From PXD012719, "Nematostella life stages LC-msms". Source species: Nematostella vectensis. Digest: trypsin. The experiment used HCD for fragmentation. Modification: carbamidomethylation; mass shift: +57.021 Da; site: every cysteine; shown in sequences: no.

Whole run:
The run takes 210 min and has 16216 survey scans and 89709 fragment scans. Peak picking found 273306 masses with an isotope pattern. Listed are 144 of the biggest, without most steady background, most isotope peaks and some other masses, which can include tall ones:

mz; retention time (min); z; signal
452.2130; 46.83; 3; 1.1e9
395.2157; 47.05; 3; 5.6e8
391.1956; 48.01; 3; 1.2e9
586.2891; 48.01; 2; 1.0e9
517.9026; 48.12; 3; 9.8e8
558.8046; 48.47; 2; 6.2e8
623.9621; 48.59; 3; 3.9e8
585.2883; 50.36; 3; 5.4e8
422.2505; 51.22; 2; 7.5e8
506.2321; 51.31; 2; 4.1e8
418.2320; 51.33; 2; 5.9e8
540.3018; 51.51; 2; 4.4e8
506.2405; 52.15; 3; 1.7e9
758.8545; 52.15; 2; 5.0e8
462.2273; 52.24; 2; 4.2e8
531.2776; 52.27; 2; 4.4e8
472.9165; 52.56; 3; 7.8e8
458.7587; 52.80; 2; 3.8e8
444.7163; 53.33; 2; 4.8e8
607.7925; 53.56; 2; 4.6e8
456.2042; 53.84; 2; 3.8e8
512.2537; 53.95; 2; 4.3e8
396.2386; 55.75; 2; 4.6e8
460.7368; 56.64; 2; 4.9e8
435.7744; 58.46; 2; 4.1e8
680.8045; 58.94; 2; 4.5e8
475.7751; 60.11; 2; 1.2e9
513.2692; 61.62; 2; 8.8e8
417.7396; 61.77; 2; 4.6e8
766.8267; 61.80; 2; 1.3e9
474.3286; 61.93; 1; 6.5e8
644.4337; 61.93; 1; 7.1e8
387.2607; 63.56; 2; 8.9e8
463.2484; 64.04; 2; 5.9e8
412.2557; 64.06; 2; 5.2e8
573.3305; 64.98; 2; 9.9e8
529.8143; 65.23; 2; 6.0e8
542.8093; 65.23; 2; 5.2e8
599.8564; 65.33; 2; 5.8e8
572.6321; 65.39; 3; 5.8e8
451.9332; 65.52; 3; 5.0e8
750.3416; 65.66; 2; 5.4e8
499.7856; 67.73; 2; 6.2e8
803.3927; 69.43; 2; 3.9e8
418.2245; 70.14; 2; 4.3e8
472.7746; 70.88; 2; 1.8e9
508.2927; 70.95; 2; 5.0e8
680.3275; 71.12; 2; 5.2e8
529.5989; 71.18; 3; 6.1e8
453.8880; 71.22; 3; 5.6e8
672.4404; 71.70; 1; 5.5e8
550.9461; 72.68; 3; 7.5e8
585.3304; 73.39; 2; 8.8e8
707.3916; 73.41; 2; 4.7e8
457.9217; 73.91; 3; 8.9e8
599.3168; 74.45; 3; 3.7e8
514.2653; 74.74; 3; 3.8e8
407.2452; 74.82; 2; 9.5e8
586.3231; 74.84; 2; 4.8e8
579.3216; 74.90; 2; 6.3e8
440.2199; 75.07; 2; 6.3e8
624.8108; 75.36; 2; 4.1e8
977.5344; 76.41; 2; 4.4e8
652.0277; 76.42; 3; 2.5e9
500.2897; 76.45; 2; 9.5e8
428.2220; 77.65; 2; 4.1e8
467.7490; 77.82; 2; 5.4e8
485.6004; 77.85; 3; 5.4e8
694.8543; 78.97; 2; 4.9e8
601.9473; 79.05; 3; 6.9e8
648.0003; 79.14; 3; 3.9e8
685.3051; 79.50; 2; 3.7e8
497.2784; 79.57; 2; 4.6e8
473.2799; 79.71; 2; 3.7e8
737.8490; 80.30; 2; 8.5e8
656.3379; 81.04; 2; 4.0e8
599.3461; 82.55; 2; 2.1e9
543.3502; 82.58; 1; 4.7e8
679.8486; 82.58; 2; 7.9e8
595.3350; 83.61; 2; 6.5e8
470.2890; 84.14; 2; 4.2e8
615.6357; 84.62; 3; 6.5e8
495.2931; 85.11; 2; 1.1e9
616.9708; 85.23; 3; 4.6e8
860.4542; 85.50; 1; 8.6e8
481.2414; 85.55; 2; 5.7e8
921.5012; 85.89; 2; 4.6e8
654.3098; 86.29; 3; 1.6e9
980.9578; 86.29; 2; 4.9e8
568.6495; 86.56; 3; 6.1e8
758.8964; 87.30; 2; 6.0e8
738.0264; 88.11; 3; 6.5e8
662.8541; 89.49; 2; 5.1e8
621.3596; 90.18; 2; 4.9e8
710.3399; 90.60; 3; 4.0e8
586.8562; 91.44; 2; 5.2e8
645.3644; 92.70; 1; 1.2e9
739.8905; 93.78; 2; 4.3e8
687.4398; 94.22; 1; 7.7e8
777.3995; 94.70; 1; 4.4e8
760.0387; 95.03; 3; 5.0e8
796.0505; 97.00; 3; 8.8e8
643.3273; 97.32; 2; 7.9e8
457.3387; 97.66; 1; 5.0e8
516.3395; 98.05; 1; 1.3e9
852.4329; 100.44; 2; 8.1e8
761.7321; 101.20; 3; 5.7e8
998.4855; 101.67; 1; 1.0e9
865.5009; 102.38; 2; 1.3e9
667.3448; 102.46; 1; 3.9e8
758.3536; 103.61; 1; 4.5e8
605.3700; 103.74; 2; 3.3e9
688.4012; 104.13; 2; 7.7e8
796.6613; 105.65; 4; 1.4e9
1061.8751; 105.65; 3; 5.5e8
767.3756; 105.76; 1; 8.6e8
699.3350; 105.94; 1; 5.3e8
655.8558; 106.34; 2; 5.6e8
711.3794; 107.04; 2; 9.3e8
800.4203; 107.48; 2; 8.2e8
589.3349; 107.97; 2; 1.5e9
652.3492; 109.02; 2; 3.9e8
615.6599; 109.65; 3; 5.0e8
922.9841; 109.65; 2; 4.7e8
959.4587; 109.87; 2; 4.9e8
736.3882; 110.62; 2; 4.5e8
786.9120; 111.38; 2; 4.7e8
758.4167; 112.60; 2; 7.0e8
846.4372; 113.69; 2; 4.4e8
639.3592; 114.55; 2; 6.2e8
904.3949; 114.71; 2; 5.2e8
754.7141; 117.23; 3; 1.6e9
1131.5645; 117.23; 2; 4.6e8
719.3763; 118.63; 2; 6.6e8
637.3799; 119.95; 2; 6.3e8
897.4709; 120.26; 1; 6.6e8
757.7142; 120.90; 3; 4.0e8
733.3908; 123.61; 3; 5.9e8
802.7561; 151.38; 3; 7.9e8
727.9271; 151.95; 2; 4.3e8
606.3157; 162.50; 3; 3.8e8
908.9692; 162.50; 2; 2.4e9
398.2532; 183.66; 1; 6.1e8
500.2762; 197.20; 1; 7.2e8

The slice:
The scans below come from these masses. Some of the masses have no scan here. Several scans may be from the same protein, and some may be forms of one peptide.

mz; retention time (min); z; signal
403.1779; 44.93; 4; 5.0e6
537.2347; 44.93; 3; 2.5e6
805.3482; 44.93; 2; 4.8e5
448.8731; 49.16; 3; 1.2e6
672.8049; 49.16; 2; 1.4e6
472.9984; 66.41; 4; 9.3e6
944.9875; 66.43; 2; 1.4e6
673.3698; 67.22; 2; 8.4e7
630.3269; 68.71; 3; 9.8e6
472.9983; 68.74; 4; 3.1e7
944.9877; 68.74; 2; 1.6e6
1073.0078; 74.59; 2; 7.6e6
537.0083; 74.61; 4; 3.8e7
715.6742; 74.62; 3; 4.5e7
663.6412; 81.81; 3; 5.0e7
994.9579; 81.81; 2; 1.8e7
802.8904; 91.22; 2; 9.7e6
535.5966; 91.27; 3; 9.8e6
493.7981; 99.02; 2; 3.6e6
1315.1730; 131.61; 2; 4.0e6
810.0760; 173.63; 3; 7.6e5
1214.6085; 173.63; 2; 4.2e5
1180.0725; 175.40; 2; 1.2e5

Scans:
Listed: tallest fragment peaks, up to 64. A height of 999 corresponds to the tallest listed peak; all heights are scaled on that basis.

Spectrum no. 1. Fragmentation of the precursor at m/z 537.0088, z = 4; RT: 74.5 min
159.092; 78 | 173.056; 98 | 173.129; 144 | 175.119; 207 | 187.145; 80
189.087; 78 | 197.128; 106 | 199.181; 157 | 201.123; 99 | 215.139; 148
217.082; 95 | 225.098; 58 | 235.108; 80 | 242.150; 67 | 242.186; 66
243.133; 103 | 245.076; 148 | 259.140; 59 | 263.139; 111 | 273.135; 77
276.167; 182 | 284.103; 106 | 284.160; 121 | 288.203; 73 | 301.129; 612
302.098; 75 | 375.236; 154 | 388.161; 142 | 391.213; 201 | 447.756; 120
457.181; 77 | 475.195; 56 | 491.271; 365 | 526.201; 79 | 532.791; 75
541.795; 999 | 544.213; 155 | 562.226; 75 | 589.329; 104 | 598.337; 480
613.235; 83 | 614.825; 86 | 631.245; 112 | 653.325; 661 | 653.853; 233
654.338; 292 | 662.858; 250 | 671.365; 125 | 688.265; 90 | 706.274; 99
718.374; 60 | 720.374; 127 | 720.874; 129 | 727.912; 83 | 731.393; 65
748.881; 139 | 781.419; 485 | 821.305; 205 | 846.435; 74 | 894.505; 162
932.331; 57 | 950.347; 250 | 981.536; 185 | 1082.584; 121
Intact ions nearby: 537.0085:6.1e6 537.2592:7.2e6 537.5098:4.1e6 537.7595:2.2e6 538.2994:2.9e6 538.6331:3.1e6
Peak labels: 175.119 (y1+) | 276.167 (y2+) | 375.236 (y3+) | 653.325 (y5+) | 781.419 (y6+) | 391.213 (y6++) | 894.505 (y7+) | 447.756 (y7++) | 981.536 (y8+) | 491.271 (y8++) | 1082.584 (y9+) | 541.795 (y9++) | 598.337 (y10++) | 662.858 (y11++) | 720.374 (y12++) | 748.881 (y13++) | 301.129 (b2+) | 388.161 (b3+) | 475.195 (b4+) | 562.226 (b5+) | 706.274 (b7+) | 821.305 (b8+) | 950.347 (b9+) | 259.140 (y2-NH3+) | 532.791 (y9-H2O++) | 589.329 (y10-H2O++) | 653.853 (y11-H2O++) | 457.181 (b4-H2O+) | 544.213 (b5-H2O+) | 631.245 (b6-H2O+) | 688.265 (b7-H2O+) | 932.331 (b9-H2O+) | 273.135 (a2+) | 173.056 (internal GD) | 173.129 (internal SL-CO) | 187.145 (internal LT-CO) | 189.087 (internal TS) | 197.128 (internal LT-H2O) | 201.123 (internal SL) | 215.139 (internal LT) | 217.082 (internal DE-CO) | 225.098 (internal HS) | 242.186 (internal LK) | 243.133 (internal EL) | 245.076 (internal DE) | 263.139 (internal YV) | 302.098 (internal GDE) | 720.874 (y12++ M+1)
Sequence: YHSSSSGDELTSLKDYVTR
Estimated confidence: 0.99
From: Histidine kinase/HSP90-like ATPase domain-containing protein (NEMVEDRAFT_v1g178640, A7RJ66)

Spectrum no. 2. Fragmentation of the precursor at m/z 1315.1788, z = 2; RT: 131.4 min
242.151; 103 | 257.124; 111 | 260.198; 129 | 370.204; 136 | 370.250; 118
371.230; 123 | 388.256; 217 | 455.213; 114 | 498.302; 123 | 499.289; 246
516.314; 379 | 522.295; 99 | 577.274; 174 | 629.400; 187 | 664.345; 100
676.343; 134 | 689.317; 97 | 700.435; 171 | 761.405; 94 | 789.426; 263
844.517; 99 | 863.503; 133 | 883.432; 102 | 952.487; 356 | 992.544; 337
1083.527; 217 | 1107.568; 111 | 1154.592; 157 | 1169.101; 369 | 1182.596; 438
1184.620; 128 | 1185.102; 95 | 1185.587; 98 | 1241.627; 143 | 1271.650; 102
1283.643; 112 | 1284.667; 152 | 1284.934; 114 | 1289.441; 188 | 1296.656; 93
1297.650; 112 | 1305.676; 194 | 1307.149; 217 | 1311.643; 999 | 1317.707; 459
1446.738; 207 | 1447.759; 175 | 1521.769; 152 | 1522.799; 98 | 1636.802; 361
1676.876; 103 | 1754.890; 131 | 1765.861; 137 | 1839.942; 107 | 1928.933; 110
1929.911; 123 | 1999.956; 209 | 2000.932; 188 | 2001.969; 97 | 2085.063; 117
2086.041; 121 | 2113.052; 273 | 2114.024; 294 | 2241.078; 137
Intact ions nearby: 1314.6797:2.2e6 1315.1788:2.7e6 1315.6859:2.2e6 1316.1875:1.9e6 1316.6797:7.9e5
Peak labels: 260.198 (y2+) | 388.256 (y3+) | 516.314 (y4+) | 629.400 (y5+) | 700.435 (y6+) | 863.503 (y7+) | 992.544 (y8+) | 1107.568 (y9+) | 1317.707 (y11+) | 1446.738 (y12+) | 1676.876 (y14+) | 1839.942 (y15+) | 577.274 (b5+) | 676.343 (b6+) | 789.426 (b7+) | 952.487 (b8+) | 1083.527 (b9+) | 1182.596 (b10+) | 1311.643 (b11+) | 1521.769 (b13+) | 761.405 (b13++) | 1636.802 (b14+) | 1765.861 (b15+) | 883.432 (b15++) | 1928.933 (b16+) | 1999.956 (b17+) | 2113.052 (b18+) | 2241.078 (b19+) | 1241.627 (b21++) | 371.230 (y3-NH3+) | 498.302 (y4-H2O+) | 499.289 (y4-NH3+) | 1283.643 (a11+) | 1305.676 (precursor-H2O++) | 242.151 (internal IQ) | 257.124 (internal QQ) | 455.213 (internal EPID) | 689.317 (internal PIDEYA)
Sequence: SRGFEVLYMVEPIDEYAIQQLK picked at isotope +1
Estimated confidence: 0.99
From: Histidine kinase/HSP90-like ATPase domain-containing protein (NEMVEDRAFT_v1g178640, A7RJ66)

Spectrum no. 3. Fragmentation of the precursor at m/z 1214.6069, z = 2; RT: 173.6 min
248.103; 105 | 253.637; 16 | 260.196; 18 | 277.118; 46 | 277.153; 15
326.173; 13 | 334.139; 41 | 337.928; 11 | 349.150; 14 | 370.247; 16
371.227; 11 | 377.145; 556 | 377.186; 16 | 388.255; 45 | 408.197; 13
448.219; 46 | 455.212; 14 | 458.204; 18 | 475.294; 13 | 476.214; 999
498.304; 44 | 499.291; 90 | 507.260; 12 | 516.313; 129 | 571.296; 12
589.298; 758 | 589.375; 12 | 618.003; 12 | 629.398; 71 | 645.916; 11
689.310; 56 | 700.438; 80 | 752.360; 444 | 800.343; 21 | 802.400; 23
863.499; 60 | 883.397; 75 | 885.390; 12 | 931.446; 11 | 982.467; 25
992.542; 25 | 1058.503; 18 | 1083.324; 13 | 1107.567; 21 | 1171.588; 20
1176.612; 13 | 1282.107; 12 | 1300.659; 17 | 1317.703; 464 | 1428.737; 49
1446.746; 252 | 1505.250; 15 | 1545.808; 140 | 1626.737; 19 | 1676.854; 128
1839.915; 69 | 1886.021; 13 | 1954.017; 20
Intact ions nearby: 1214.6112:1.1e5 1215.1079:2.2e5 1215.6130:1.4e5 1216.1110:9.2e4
Peak labels: 260.196 (y2+) | 388.255 (y3+) | 516.313 (y4+) | 629.398 (y5+) | 700.438 (y6+) | 863.499 (y7+) | 992.542 (y8+) | 1107.567 (y9+) | 1317.703 (y11+) | 1446.746 (y12+) | 1545.808 (y13+) | 1676.854 (y14+) | 1839.915 (y15+) | 248.103 (b2+) | 377.145 (b3+) | 476.214 (b4+) | 589.298 (b5+) | 752.360 (b6+) | 883.397 (b7+) | 982.467 (b8+) | 370.247 (y3-H2O+) | 371.227 (y3-NH3+) | 498.304 (y4-H2O+) | 499.291 (y4-NH3+) | 1428.737 (y12-H2O+) | 458.204 (b4-H2O+) | 349.150 (a3+) | 448.219 (a4+) | 277.118 (internal FE) | 277.153 (internal LY) | 326.173 (internal VEP) | 408.197 (internal LYM) | 455.212 (internal EPID) | 507.260 (internal VLYM) | 689.310 (internal PIDEYA)
Sequence: [+43.0058]-GFEVLYMVEPIDEYAIQQLK
Estimated confidence: 0.90
From: Histidine kinase/HSP90-like ATPase domain-containing protein (NEMVEDRAFT_v1g178640, A7RJ66)

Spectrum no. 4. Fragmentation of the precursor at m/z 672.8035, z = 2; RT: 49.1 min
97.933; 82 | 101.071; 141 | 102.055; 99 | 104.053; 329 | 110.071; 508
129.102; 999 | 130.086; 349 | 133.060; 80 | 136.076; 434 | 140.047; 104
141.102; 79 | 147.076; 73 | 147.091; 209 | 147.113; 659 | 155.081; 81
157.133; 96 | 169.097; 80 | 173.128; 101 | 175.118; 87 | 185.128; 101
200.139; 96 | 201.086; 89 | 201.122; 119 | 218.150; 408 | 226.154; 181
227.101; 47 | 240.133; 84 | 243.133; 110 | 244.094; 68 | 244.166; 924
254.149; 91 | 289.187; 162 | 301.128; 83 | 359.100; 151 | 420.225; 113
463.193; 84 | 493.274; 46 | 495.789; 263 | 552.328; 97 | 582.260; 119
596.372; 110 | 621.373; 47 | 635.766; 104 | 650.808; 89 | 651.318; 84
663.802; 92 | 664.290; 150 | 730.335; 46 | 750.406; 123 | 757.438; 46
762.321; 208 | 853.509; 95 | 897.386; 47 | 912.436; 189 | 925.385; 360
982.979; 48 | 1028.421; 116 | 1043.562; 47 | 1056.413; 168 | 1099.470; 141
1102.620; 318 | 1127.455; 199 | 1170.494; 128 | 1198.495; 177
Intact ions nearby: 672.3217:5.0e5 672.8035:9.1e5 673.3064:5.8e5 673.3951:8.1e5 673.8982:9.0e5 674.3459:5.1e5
Peak labels: 147.113 (y1+) | 218.150 (y2+) | 289.187 (y3+) | 420.225 (y4+) | 762.321 (b7+) | 925.385 (b8+) | 463.193 (b8++) | 1056.413 (b9+) | 1127.455 (b10+) | 1198.495 (b11+) | 129.102 (y1-H2O+) | 130.086 (y1-NH3+) | 200.139 (y2-H2O+) | 201.122 (y2-NH3+) | 1170.494 (y11-H2O+) | 897.386 (a8+) | 1028.421 (a9+) | 1099.470 (a10+) | 663.802 (precursor-H2O++) | 664.290 (precursor-NH3++) | 104.053 (imm(M)) | 136.076 (imm(Y))
Sequence: RDNSTMGYMAAK
Estimated confidence: 0.85
Not ruled out: other [0.15]
From: Histidine kinase/HSP90-like ATPase domain-containing protein (NEMVEDRAFT_v1g178640, A7RJ66)

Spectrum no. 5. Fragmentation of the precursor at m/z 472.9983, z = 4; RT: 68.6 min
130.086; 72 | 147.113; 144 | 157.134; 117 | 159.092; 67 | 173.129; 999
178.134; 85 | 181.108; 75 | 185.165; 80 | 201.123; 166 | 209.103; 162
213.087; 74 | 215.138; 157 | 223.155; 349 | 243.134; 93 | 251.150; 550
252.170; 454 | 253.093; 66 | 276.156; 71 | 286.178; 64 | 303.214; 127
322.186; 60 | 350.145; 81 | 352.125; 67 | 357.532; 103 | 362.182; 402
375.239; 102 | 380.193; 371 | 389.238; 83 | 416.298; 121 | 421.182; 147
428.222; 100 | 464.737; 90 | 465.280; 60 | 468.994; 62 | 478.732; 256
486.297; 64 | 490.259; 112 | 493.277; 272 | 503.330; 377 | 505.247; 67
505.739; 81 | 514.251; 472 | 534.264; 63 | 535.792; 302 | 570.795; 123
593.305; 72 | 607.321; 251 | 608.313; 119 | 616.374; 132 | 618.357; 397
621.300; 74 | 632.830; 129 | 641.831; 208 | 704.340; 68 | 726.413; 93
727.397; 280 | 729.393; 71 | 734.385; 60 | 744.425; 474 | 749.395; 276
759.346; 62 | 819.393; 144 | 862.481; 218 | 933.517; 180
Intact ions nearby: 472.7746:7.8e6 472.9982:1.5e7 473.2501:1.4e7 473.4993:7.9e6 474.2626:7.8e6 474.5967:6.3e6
Peak labels: 147.113 (y1+) | 303.214 (y2+) | 416.298 (y3+) | 503.330 (y4+) | 252.170 (y4++) | 618.357 (y5+) | 749.395 (y6+) | 862.481 (y7+) | 933.517 (y8+) | 535.792 (y9++) | 357.532 (y9+++) | 593.305 (y10++) | 641.831 (y11++) | 428.222 (y11+++) | 251.150 (b2+) | 380.193 (b3+) | 493.277 (b4+) | 607.321 (b5+) | 819.393 (b7+) | 478.732 (b8++) | 514.251 (b9++) | 570.795 (b10++) | 130.086 (y1-NH3+) | 632.830 (y11-H2O++) | 362.182 (b3-H2O+) | 505.247 (b9-H2O++) | 505.739 (b9-NH3++) | 223.155 (a2+) | 465.280 (a4+) | 173.129 (internal SL-CO) | 181.108 (internal HA-CO) | 201.123 (internal SL) | 209.103 (internal HA) | 213.087 (internal PD) | 215.138 (internal LE-CO) | 243.134 (internal LE) | 253.093 (internal DH) | 322.186 (internal HAI) | 350.145 (internal PDH) | 421.182 (internal PDHA) | 534.264 (internal PDHAI)
Sequence: HLEINPDHAIMDSLRK
Estimated confidence: 0.99
From: Histidine kinase/HSP90-like ATPase domain-containing protein (NEMVEDRAFT_v1g178640, A7RJ66)

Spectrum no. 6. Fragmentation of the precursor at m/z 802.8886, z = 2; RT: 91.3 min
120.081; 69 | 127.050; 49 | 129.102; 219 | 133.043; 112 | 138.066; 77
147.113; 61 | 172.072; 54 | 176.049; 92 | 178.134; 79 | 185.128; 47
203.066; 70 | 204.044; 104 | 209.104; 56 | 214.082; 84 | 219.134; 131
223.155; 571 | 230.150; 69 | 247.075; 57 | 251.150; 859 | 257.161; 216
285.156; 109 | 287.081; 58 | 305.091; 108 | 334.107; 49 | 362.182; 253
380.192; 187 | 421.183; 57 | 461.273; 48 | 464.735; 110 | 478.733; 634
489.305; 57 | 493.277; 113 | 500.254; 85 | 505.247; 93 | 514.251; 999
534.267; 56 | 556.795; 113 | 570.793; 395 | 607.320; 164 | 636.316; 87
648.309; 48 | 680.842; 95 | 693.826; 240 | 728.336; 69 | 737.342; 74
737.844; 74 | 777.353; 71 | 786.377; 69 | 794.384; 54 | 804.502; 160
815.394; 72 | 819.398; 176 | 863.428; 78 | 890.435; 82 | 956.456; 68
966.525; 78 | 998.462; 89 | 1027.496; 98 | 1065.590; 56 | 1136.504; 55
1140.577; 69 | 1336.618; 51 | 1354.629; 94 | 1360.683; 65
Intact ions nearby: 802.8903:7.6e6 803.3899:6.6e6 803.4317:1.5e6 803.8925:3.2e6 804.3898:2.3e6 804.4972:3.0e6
Relative to scan 5, this peptide measures about 284.20 Da lighter. Recurring here: scan 5's b2+, b3+, b4+, b5+, b7+, b8++, b9++ and b10++. Shifted by that mass: that scan's y4+ to 219.134 (y2+ here).
Peak labels: 219.134 (y2+) | 786.377 (y7+) | 998.462 (y9+) | 1354.629 (y12+) | 251.150 (b2+) | 380.192 (b3+) | 493.277 (b4+) | 607.320 (b5+) | 819.398 (b7+) | 956.456 (b8+) | 478.733 (b8++) | 1027.496 (b9+) | 514.251 (b9++) | 1140.577 (b10+) | 570.793 (b10++) | 636.316 (b11++) | 693.826 (b12++) | 737.342 (b13++) | 1336.618 (y12-H2O+) | 362.182 (b3-H2O+) | 505.247 (b9-H2O++) | 728.336 (b13-H2O++) | 223.155 (a2+) | 794.384 (precursor-NH3++) | 185.128 (internal AI) | 203.066 (internal DS) | 209.104 (internal HA) | 247.075 (internal MD) | 334.107 (internal MDS) | 421.183 (internal PDHA) | 534.267 (internal PDHAI) | 737.844 (b13++ M+1)
Sequence: HLEINPDHAIMDSL
Estimated confidence: 0.99
From: Histidine kinase/HSP90-like ATPase domain-containing protein (NEMVEDRAFT_v1g178640, A7RJ66)

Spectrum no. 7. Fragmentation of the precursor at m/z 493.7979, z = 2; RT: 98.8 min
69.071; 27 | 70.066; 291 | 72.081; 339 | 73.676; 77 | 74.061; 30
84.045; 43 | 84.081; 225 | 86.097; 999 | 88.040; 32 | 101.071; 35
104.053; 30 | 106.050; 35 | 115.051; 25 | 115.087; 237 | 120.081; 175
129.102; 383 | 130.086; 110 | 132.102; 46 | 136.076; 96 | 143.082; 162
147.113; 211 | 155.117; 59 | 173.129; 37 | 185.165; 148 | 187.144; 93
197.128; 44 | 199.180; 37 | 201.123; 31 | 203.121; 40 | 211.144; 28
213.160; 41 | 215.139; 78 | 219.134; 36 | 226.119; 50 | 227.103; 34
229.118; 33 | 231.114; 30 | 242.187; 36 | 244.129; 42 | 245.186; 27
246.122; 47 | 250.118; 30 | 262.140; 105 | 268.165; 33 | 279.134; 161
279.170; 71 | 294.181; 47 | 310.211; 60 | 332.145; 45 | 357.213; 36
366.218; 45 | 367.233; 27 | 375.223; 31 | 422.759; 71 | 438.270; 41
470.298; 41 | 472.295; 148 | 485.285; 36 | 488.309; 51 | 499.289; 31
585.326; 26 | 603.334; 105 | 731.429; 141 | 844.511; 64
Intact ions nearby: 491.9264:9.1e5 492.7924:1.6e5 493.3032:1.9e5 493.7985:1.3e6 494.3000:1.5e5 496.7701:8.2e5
Peak labels: 147.113 (y1+) | 262.140 (y2+) | 375.223 (y3+) | 488.309 (y4+) | 603.334 (y5+) | 731.429 (y6+) | 366.218 (y6++) | 844.511 (y7+) | 422.759 (y7++) | 143.082 (b1+) | 499.289 (b4+) | 129.102 (y1-H2O+) | 130.086 (y1-NH3+) | 244.129 (y2-H2O+) | 357.213 (y3-H2O+) | 470.298 (y4-H2O+) | 585.326 (y5-H2O+) | 367.233 (b3-NH3+) | 115.087 (a1+) | 485.285 (precursor-NH3++) | 201.123 (internal DI-CO) | 229.118 (internal DI) | 242.187 (internal IK) | 72.081 (imm(V)) | 84.081 (imm(K-NH3)) | 86.097 (imm(L/I)) | 88.040 (imm(D))
Sequence: [+43.0058]-VIKDILDK
Estimated confidence: 0.90
From: Histidine kinase/HSP90-like ATPase domain-containing protein (NEMVEDRAFT_v1g178640, A7RJ66)

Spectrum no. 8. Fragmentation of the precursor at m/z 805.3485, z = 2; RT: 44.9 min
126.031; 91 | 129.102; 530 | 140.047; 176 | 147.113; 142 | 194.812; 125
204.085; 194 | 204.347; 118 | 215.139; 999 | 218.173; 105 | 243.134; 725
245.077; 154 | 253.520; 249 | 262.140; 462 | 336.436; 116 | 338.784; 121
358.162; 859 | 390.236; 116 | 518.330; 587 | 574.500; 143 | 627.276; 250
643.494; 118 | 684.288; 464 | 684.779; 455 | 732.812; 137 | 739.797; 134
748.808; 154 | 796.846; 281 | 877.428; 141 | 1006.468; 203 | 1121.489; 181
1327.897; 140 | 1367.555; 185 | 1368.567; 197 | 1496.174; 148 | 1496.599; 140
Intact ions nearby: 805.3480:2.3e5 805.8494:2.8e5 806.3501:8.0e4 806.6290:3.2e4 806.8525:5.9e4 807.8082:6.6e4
Peak labels: 147.113 (y1+) | 262.140 (y2+) | 390.236 (y3+) | 518.330 (y4+) | 877.428 (y7+) | 1006.468 (y8+) | 1121.489 (y9+) | 1367.555 (y11+) | 684.288 (y11++) | 1496.599 (y12+) | 748.808 (y12++) | 243.134 (b2+) | 358.162 (b3+) | 129.102 (y1-H2O+) | 739.797 (y12-H2O++) | 215.139 (a2+) | 796.846 (precursor-NH3++) | 245.077 (internal ED) | 1368.567 (y11+ M+1)
Sequence: IEDMDEDEDKKDK
Estimated confidence: 0.99
From: Histidine kinase/HSP90-like ATPase domain-containing protein (NEMVEDRAFT_v1g178640, A7RJ66)

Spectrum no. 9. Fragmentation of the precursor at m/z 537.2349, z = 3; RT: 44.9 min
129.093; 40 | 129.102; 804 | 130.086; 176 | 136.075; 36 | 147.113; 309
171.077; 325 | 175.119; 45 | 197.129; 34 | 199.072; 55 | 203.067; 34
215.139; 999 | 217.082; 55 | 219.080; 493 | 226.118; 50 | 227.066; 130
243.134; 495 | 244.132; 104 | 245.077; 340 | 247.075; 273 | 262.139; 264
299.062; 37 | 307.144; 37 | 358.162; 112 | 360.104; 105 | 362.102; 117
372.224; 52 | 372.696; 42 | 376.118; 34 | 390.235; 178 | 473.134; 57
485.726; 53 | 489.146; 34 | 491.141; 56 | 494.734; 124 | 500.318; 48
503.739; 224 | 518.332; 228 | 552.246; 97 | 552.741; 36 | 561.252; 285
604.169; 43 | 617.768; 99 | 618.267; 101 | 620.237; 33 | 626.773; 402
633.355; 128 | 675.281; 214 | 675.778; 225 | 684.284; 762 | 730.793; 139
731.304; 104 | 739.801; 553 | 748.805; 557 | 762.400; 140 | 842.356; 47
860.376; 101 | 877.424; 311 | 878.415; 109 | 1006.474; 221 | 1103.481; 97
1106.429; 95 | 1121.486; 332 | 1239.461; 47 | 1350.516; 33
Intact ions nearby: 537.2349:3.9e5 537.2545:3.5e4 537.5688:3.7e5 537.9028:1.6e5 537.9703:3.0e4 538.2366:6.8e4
Same neutral mass as scan 8, at another charge and at about the same time. Shared peaks include that scan's y2+, y3+, y4+, y7+, y8+, y9+, y11++ and y12++.
Peak labels: 147.113 (y1+) | 262.139 (y2+) | 390.235 (y3+) | 518.332 (y4+) | 633.355 (y5+) | 762.400 (y6+) | 877.424 (y7+) | 1006.474 (y8+) | 503.739 (y8++) | 1121.486 (y9+) | 561.252 (y9++) | 626.773 (y10++) | 684.284 (y11++) | 748.805 (y12++) | 243.134 (b2+) | 358.162 (b3+) | 129.102 (y1-H2O+) | 130.086 (y1-NH3+) | 244.132 (y2-H2O+) | 372.224 (y3-H2O+) | 500.318 (y4-H2O+) | 372.696 (y6-H2O++) | 494.734 (y8-H2O++) | 1103.481 (y9-H2O+) | 552.246 (y9-H2O++) | 552.741 (y9-NH3++) | 617.768 (y10-H2O++) | 618.267 (y10-NH3++) | 675.281 (y11-H2O++) | 675.778 (y11-NH3++) | 739.801 (y12-H2O++) | 215.139 (a2+) | 217.082 (internal ED-CO) | 219.080 (internal DM-CO) | 227.066 (internal ED-H2O) | 245.077 (internal ED) | 247.075 (internal DM) | 360.104 (internal DED) | 362.102 (internal DMD) | 376.118 (internal EDM) | 489.146 (internal DEDE) | 491.141 (internal EDMD)
Sequence: IEDMDEDEDKKDK
Estimated confidence: 0.99
From: Histidine kinase/HSP90-like ATPase domain-containing protein (NEMVEDRAFT_v1g178640, A7RJ66)

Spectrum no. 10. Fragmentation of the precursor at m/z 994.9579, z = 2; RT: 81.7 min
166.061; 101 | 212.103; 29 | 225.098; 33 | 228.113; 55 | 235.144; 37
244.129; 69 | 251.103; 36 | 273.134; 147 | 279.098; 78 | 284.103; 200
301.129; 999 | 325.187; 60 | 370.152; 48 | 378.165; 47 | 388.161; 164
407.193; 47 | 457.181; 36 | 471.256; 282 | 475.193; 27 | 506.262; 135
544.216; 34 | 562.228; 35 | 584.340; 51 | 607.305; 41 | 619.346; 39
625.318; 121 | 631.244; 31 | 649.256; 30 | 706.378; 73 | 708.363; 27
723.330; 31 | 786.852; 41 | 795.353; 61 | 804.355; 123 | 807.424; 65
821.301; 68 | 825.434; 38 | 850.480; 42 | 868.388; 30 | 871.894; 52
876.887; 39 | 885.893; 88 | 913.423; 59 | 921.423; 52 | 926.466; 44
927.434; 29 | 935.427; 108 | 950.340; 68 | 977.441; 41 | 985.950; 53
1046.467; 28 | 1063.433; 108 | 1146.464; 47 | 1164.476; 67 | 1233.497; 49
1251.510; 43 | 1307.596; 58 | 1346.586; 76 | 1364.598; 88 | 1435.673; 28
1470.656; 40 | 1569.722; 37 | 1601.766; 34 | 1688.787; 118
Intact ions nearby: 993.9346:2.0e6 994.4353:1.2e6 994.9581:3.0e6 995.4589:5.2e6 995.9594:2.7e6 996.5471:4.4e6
Against scan 1, this peptide measures about 156.10 Da lighter. Shared peaks include that scan's b2+, b3+, b4+, b5+, b8+ and b9+. Shifted by that mass: scan 1's y6+ to 625.318 (y5+ here), y8+ to 825.434 (y7+ here).
Peak labels: 625.318 (y5+) | 825.434 (y7+) | 1601.766 (y15+) | 1688.787 (y16+) | 913.423 (y17++) | 301.129 (b2+) | 388.161 (b3+) | 475.193 (b4+) | 562.228 (b5+) | 649.256 (b6+) | 821.301 (b8+) | 950.340 (b9+) | 1063.433 (b10+) | 1164.476 (b11+) | 1251.510 (b12+) | 1364.598 (b13+) | 804.355 (b15++) | 885.893 (b16++) | 935.427 (b17++) | 607.305 (y5-H2O+) | 807.424 (y7-H2O+) | 370.152 (b3-H2O+) | 457.181 (b4-H2O+) | 544.216 (b5-H2O+) | 631.244 (b6-H2O+) | 1146.464 (b11-H2O+) | 1233.497 (b12-H2O+) | 1346.586 (b13-H2O+) | 795.353 (b15-H2O++) | 876.887 (b16-H2O++) | 273.134 (a2+) | 985.950 (precursor-H2O++) | 225.098 (internal HS) | 244.129 (internal KD) | 251.103 (internal DY-CO) | 279.098 (internal DY) | 378.165 (internal DYV) | 407.193 (internal KDY) | 506.262 (internal KDYV)
Sequence: YHSSSSGDELTSLKDYVT
Estimated confidence: 0.99
From: Histidine kinase/HSP90-like ATPase domain-containing protein (NEMVEDRAFT_v1g178640, A7RJ66)

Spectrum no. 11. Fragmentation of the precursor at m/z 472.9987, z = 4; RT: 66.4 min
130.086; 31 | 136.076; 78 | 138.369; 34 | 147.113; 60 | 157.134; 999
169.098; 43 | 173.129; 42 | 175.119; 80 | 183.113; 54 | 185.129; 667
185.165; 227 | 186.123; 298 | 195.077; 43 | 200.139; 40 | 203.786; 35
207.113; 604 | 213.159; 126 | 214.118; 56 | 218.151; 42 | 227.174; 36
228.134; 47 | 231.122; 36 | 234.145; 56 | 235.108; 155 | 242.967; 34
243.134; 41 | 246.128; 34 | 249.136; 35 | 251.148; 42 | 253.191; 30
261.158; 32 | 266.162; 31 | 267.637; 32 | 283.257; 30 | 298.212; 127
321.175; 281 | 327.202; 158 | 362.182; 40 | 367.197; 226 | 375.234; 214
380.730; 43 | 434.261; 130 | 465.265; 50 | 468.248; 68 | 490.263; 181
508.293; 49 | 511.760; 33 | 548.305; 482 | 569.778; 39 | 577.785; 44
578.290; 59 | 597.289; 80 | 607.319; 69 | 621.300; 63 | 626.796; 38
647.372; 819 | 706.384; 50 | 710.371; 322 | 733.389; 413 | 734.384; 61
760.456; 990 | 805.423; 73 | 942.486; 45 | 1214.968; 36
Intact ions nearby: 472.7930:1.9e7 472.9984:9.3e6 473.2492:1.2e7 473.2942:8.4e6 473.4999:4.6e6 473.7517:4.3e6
Peak labels: 175.119 (y1+) | 375.234 (y3+) | 490.263 (y4+) | 621.300 (y5+) | 734.384 (y6+) | 805.423 (y7+) | 942.486 (y8+) | 577.785 (y10++) | 266.162 (b2+) | 508.293 (b4+) | 362.182 (b9+++) | 578.290 (b10++) | 249.136 (b2-NH3+) | 569.778 (b10-NH3++)
Sequence: KHLEINPDHAIMDSLR
Estimated confidence: 0.90
From: Histidine kinase/HSP90-like ATPase domain-containing protein (NEMVEDRAFT_v1g178640, A7RJ66)
Likely co-fragmented peptide: ALIVNISSK/2 at m/z 472.79, with 147.113 (y1+) | 185.129 (b2+) | 234.145 (y2+) | 298.212 (b3+) | 321.175 (y3+) | 434.261 (y4+) | 548.305 (y5+) | 647.372 (y6+) | 760.456 (y7+)

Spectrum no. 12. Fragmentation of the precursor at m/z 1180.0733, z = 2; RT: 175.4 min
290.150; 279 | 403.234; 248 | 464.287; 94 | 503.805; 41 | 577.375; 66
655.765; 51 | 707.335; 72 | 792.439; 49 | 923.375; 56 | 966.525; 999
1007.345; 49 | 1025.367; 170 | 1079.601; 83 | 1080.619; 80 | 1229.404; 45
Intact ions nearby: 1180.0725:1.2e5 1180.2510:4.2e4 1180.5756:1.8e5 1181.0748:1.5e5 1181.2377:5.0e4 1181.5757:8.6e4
Peak labels: 464.287 (y4+) | 577.375 (y5+) | 966.525 (y8+) | 290.150 (b2+) | 403.234 (b3+) | 923.375 (b7+)
Sequence: [+43.0058]-VFIMDNCEDLIPEYLGFIK
Estimated confidence: 0.40
Not ruled out: other [0.60]
From: Histidine kinase/HSP90-like ATPase domain-containing protein (NEMVEDRAFT_v1g178640, A7RJ66), if the peptide is right

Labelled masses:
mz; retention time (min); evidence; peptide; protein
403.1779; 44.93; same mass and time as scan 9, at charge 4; IEDMDEDEDKKDK; Histidine kinase/HSP90-like ATPase domain-containing protein (A7RJ66)
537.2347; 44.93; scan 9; IEDMDEDEDKKDK; Histidine kinase/HSP90-like ATPase domain-containing protein (A7RJ66)
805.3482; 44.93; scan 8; IEDMDEDEDKKDK; Histidine kinase/HSP90-like ATPase domain-containing protein (A7RJ66)
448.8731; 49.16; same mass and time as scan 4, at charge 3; RDNSTMGYMAAK; Histidine kinase/HSP90-like ATPase domain-containing protein (A7RJ66)
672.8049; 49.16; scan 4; RDNSTMGYMAAK; Histidine kinase/HSP90-like ATPase domain-containing protein (A7RJ66)
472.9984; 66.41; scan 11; KHLEINPDHAIMDSLR; Histidine kinase/HSP90-like ATPase domain-containing protein (A7RJ66)
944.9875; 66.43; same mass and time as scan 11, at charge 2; KHLEINPDHAIMDSLR; Histidine kinase/HSP90-like ATPase domain-containing protein (A7RJ66)
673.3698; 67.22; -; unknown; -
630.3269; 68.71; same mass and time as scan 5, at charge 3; HLEINPDHAIMDSLRK; Histidine kinase/HSP90-like ATPase domain-containing protein (A7RJ66)
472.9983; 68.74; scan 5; HLEINPDHAIMDSLRK; Histidine kinase/HSP90-like ATPase domain-containing protein (A7RJ66)
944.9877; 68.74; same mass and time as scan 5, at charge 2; HLEINPDHAIMDSLRK; Histidine kinase/HSP90-like ATPase domain-containing protein (A7RJ66)
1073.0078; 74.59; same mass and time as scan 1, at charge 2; YHSSSSGDELTSLKDYVTR; Histidine kinase/HSP90-like ATPase domain-containing protein (A7RJ66)
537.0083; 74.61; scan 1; YHSSSSGDELTSLKDYVTR; Histidine kinase/HSP90-like ATPase domain-containing protein (A7RJ66)
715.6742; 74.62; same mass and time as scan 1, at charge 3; YHSSSSGDELTSLKDYVTR; Histidine kinase/HSP90-like ATPase domain-containing protein (A7RJ66)
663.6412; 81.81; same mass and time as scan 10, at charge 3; YHSSSSGDELTSLKDYVT; Histidine kinase/HSP90-like ATPase domain-containing protein (A7RJ66)
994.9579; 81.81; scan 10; YHSSSSGDELTSLKDYVT; Histidine kinase/HSP90-like ATPase domain-containing protein (A7RJ66)
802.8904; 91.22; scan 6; HLEINPDHAIMDSL; Histidine kinase/HSP90-like ATPase domain-containing protein (A7RJ66)
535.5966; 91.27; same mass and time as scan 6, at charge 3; HLEINPDHAIMDSL; Histidine kinase/HSP90-like ATPase domain-containing protein (A7RJ66)
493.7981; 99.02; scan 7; [+43.0058]-VIKDILDK; Histidine kinase/HSP90-like ATPase domain-containing protein (A7RJ66)
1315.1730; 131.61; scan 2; SRGFEVLYMVEPIDEYAIQQLK picked at isotope +1; Histidine kinase/HSP90-like ATPase domain-containing protein (A7RJ66)
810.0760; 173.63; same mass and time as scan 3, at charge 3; [+43.0058]-GFEVLYMVEPIDEYAIQQLK; Histidine kinase/HSP90-like ATPase domain-containing protein (A7RJ66)
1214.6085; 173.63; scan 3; [+43.0058]-GFEVLYMVEPIDEYAIQQLK; Histidine kinase/HSP90-like ATPase domain-containing protein (A7RJ66)
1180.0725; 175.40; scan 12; [+43.0058]-VFIMDNCEDLIPEYLGFIK (only a guess); Histidine kinase/HSP90-like ATPase domain-containing protein (A7RJ66), if the peptide is right

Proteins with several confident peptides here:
- Scans 1, 2, 3, 4, 5, 6, 7, 8, 9, 10 and 11: 10 peptides of Histidine kinase/HSP90-like ATPase domain-containing protein (NEMVEDRAFT_v1g178640, A7RJ66). These scans cover residues 256-268, 459-477, 507-528, 568-575 and 614-642 of its 727 residues. Scan 12 may belong here too.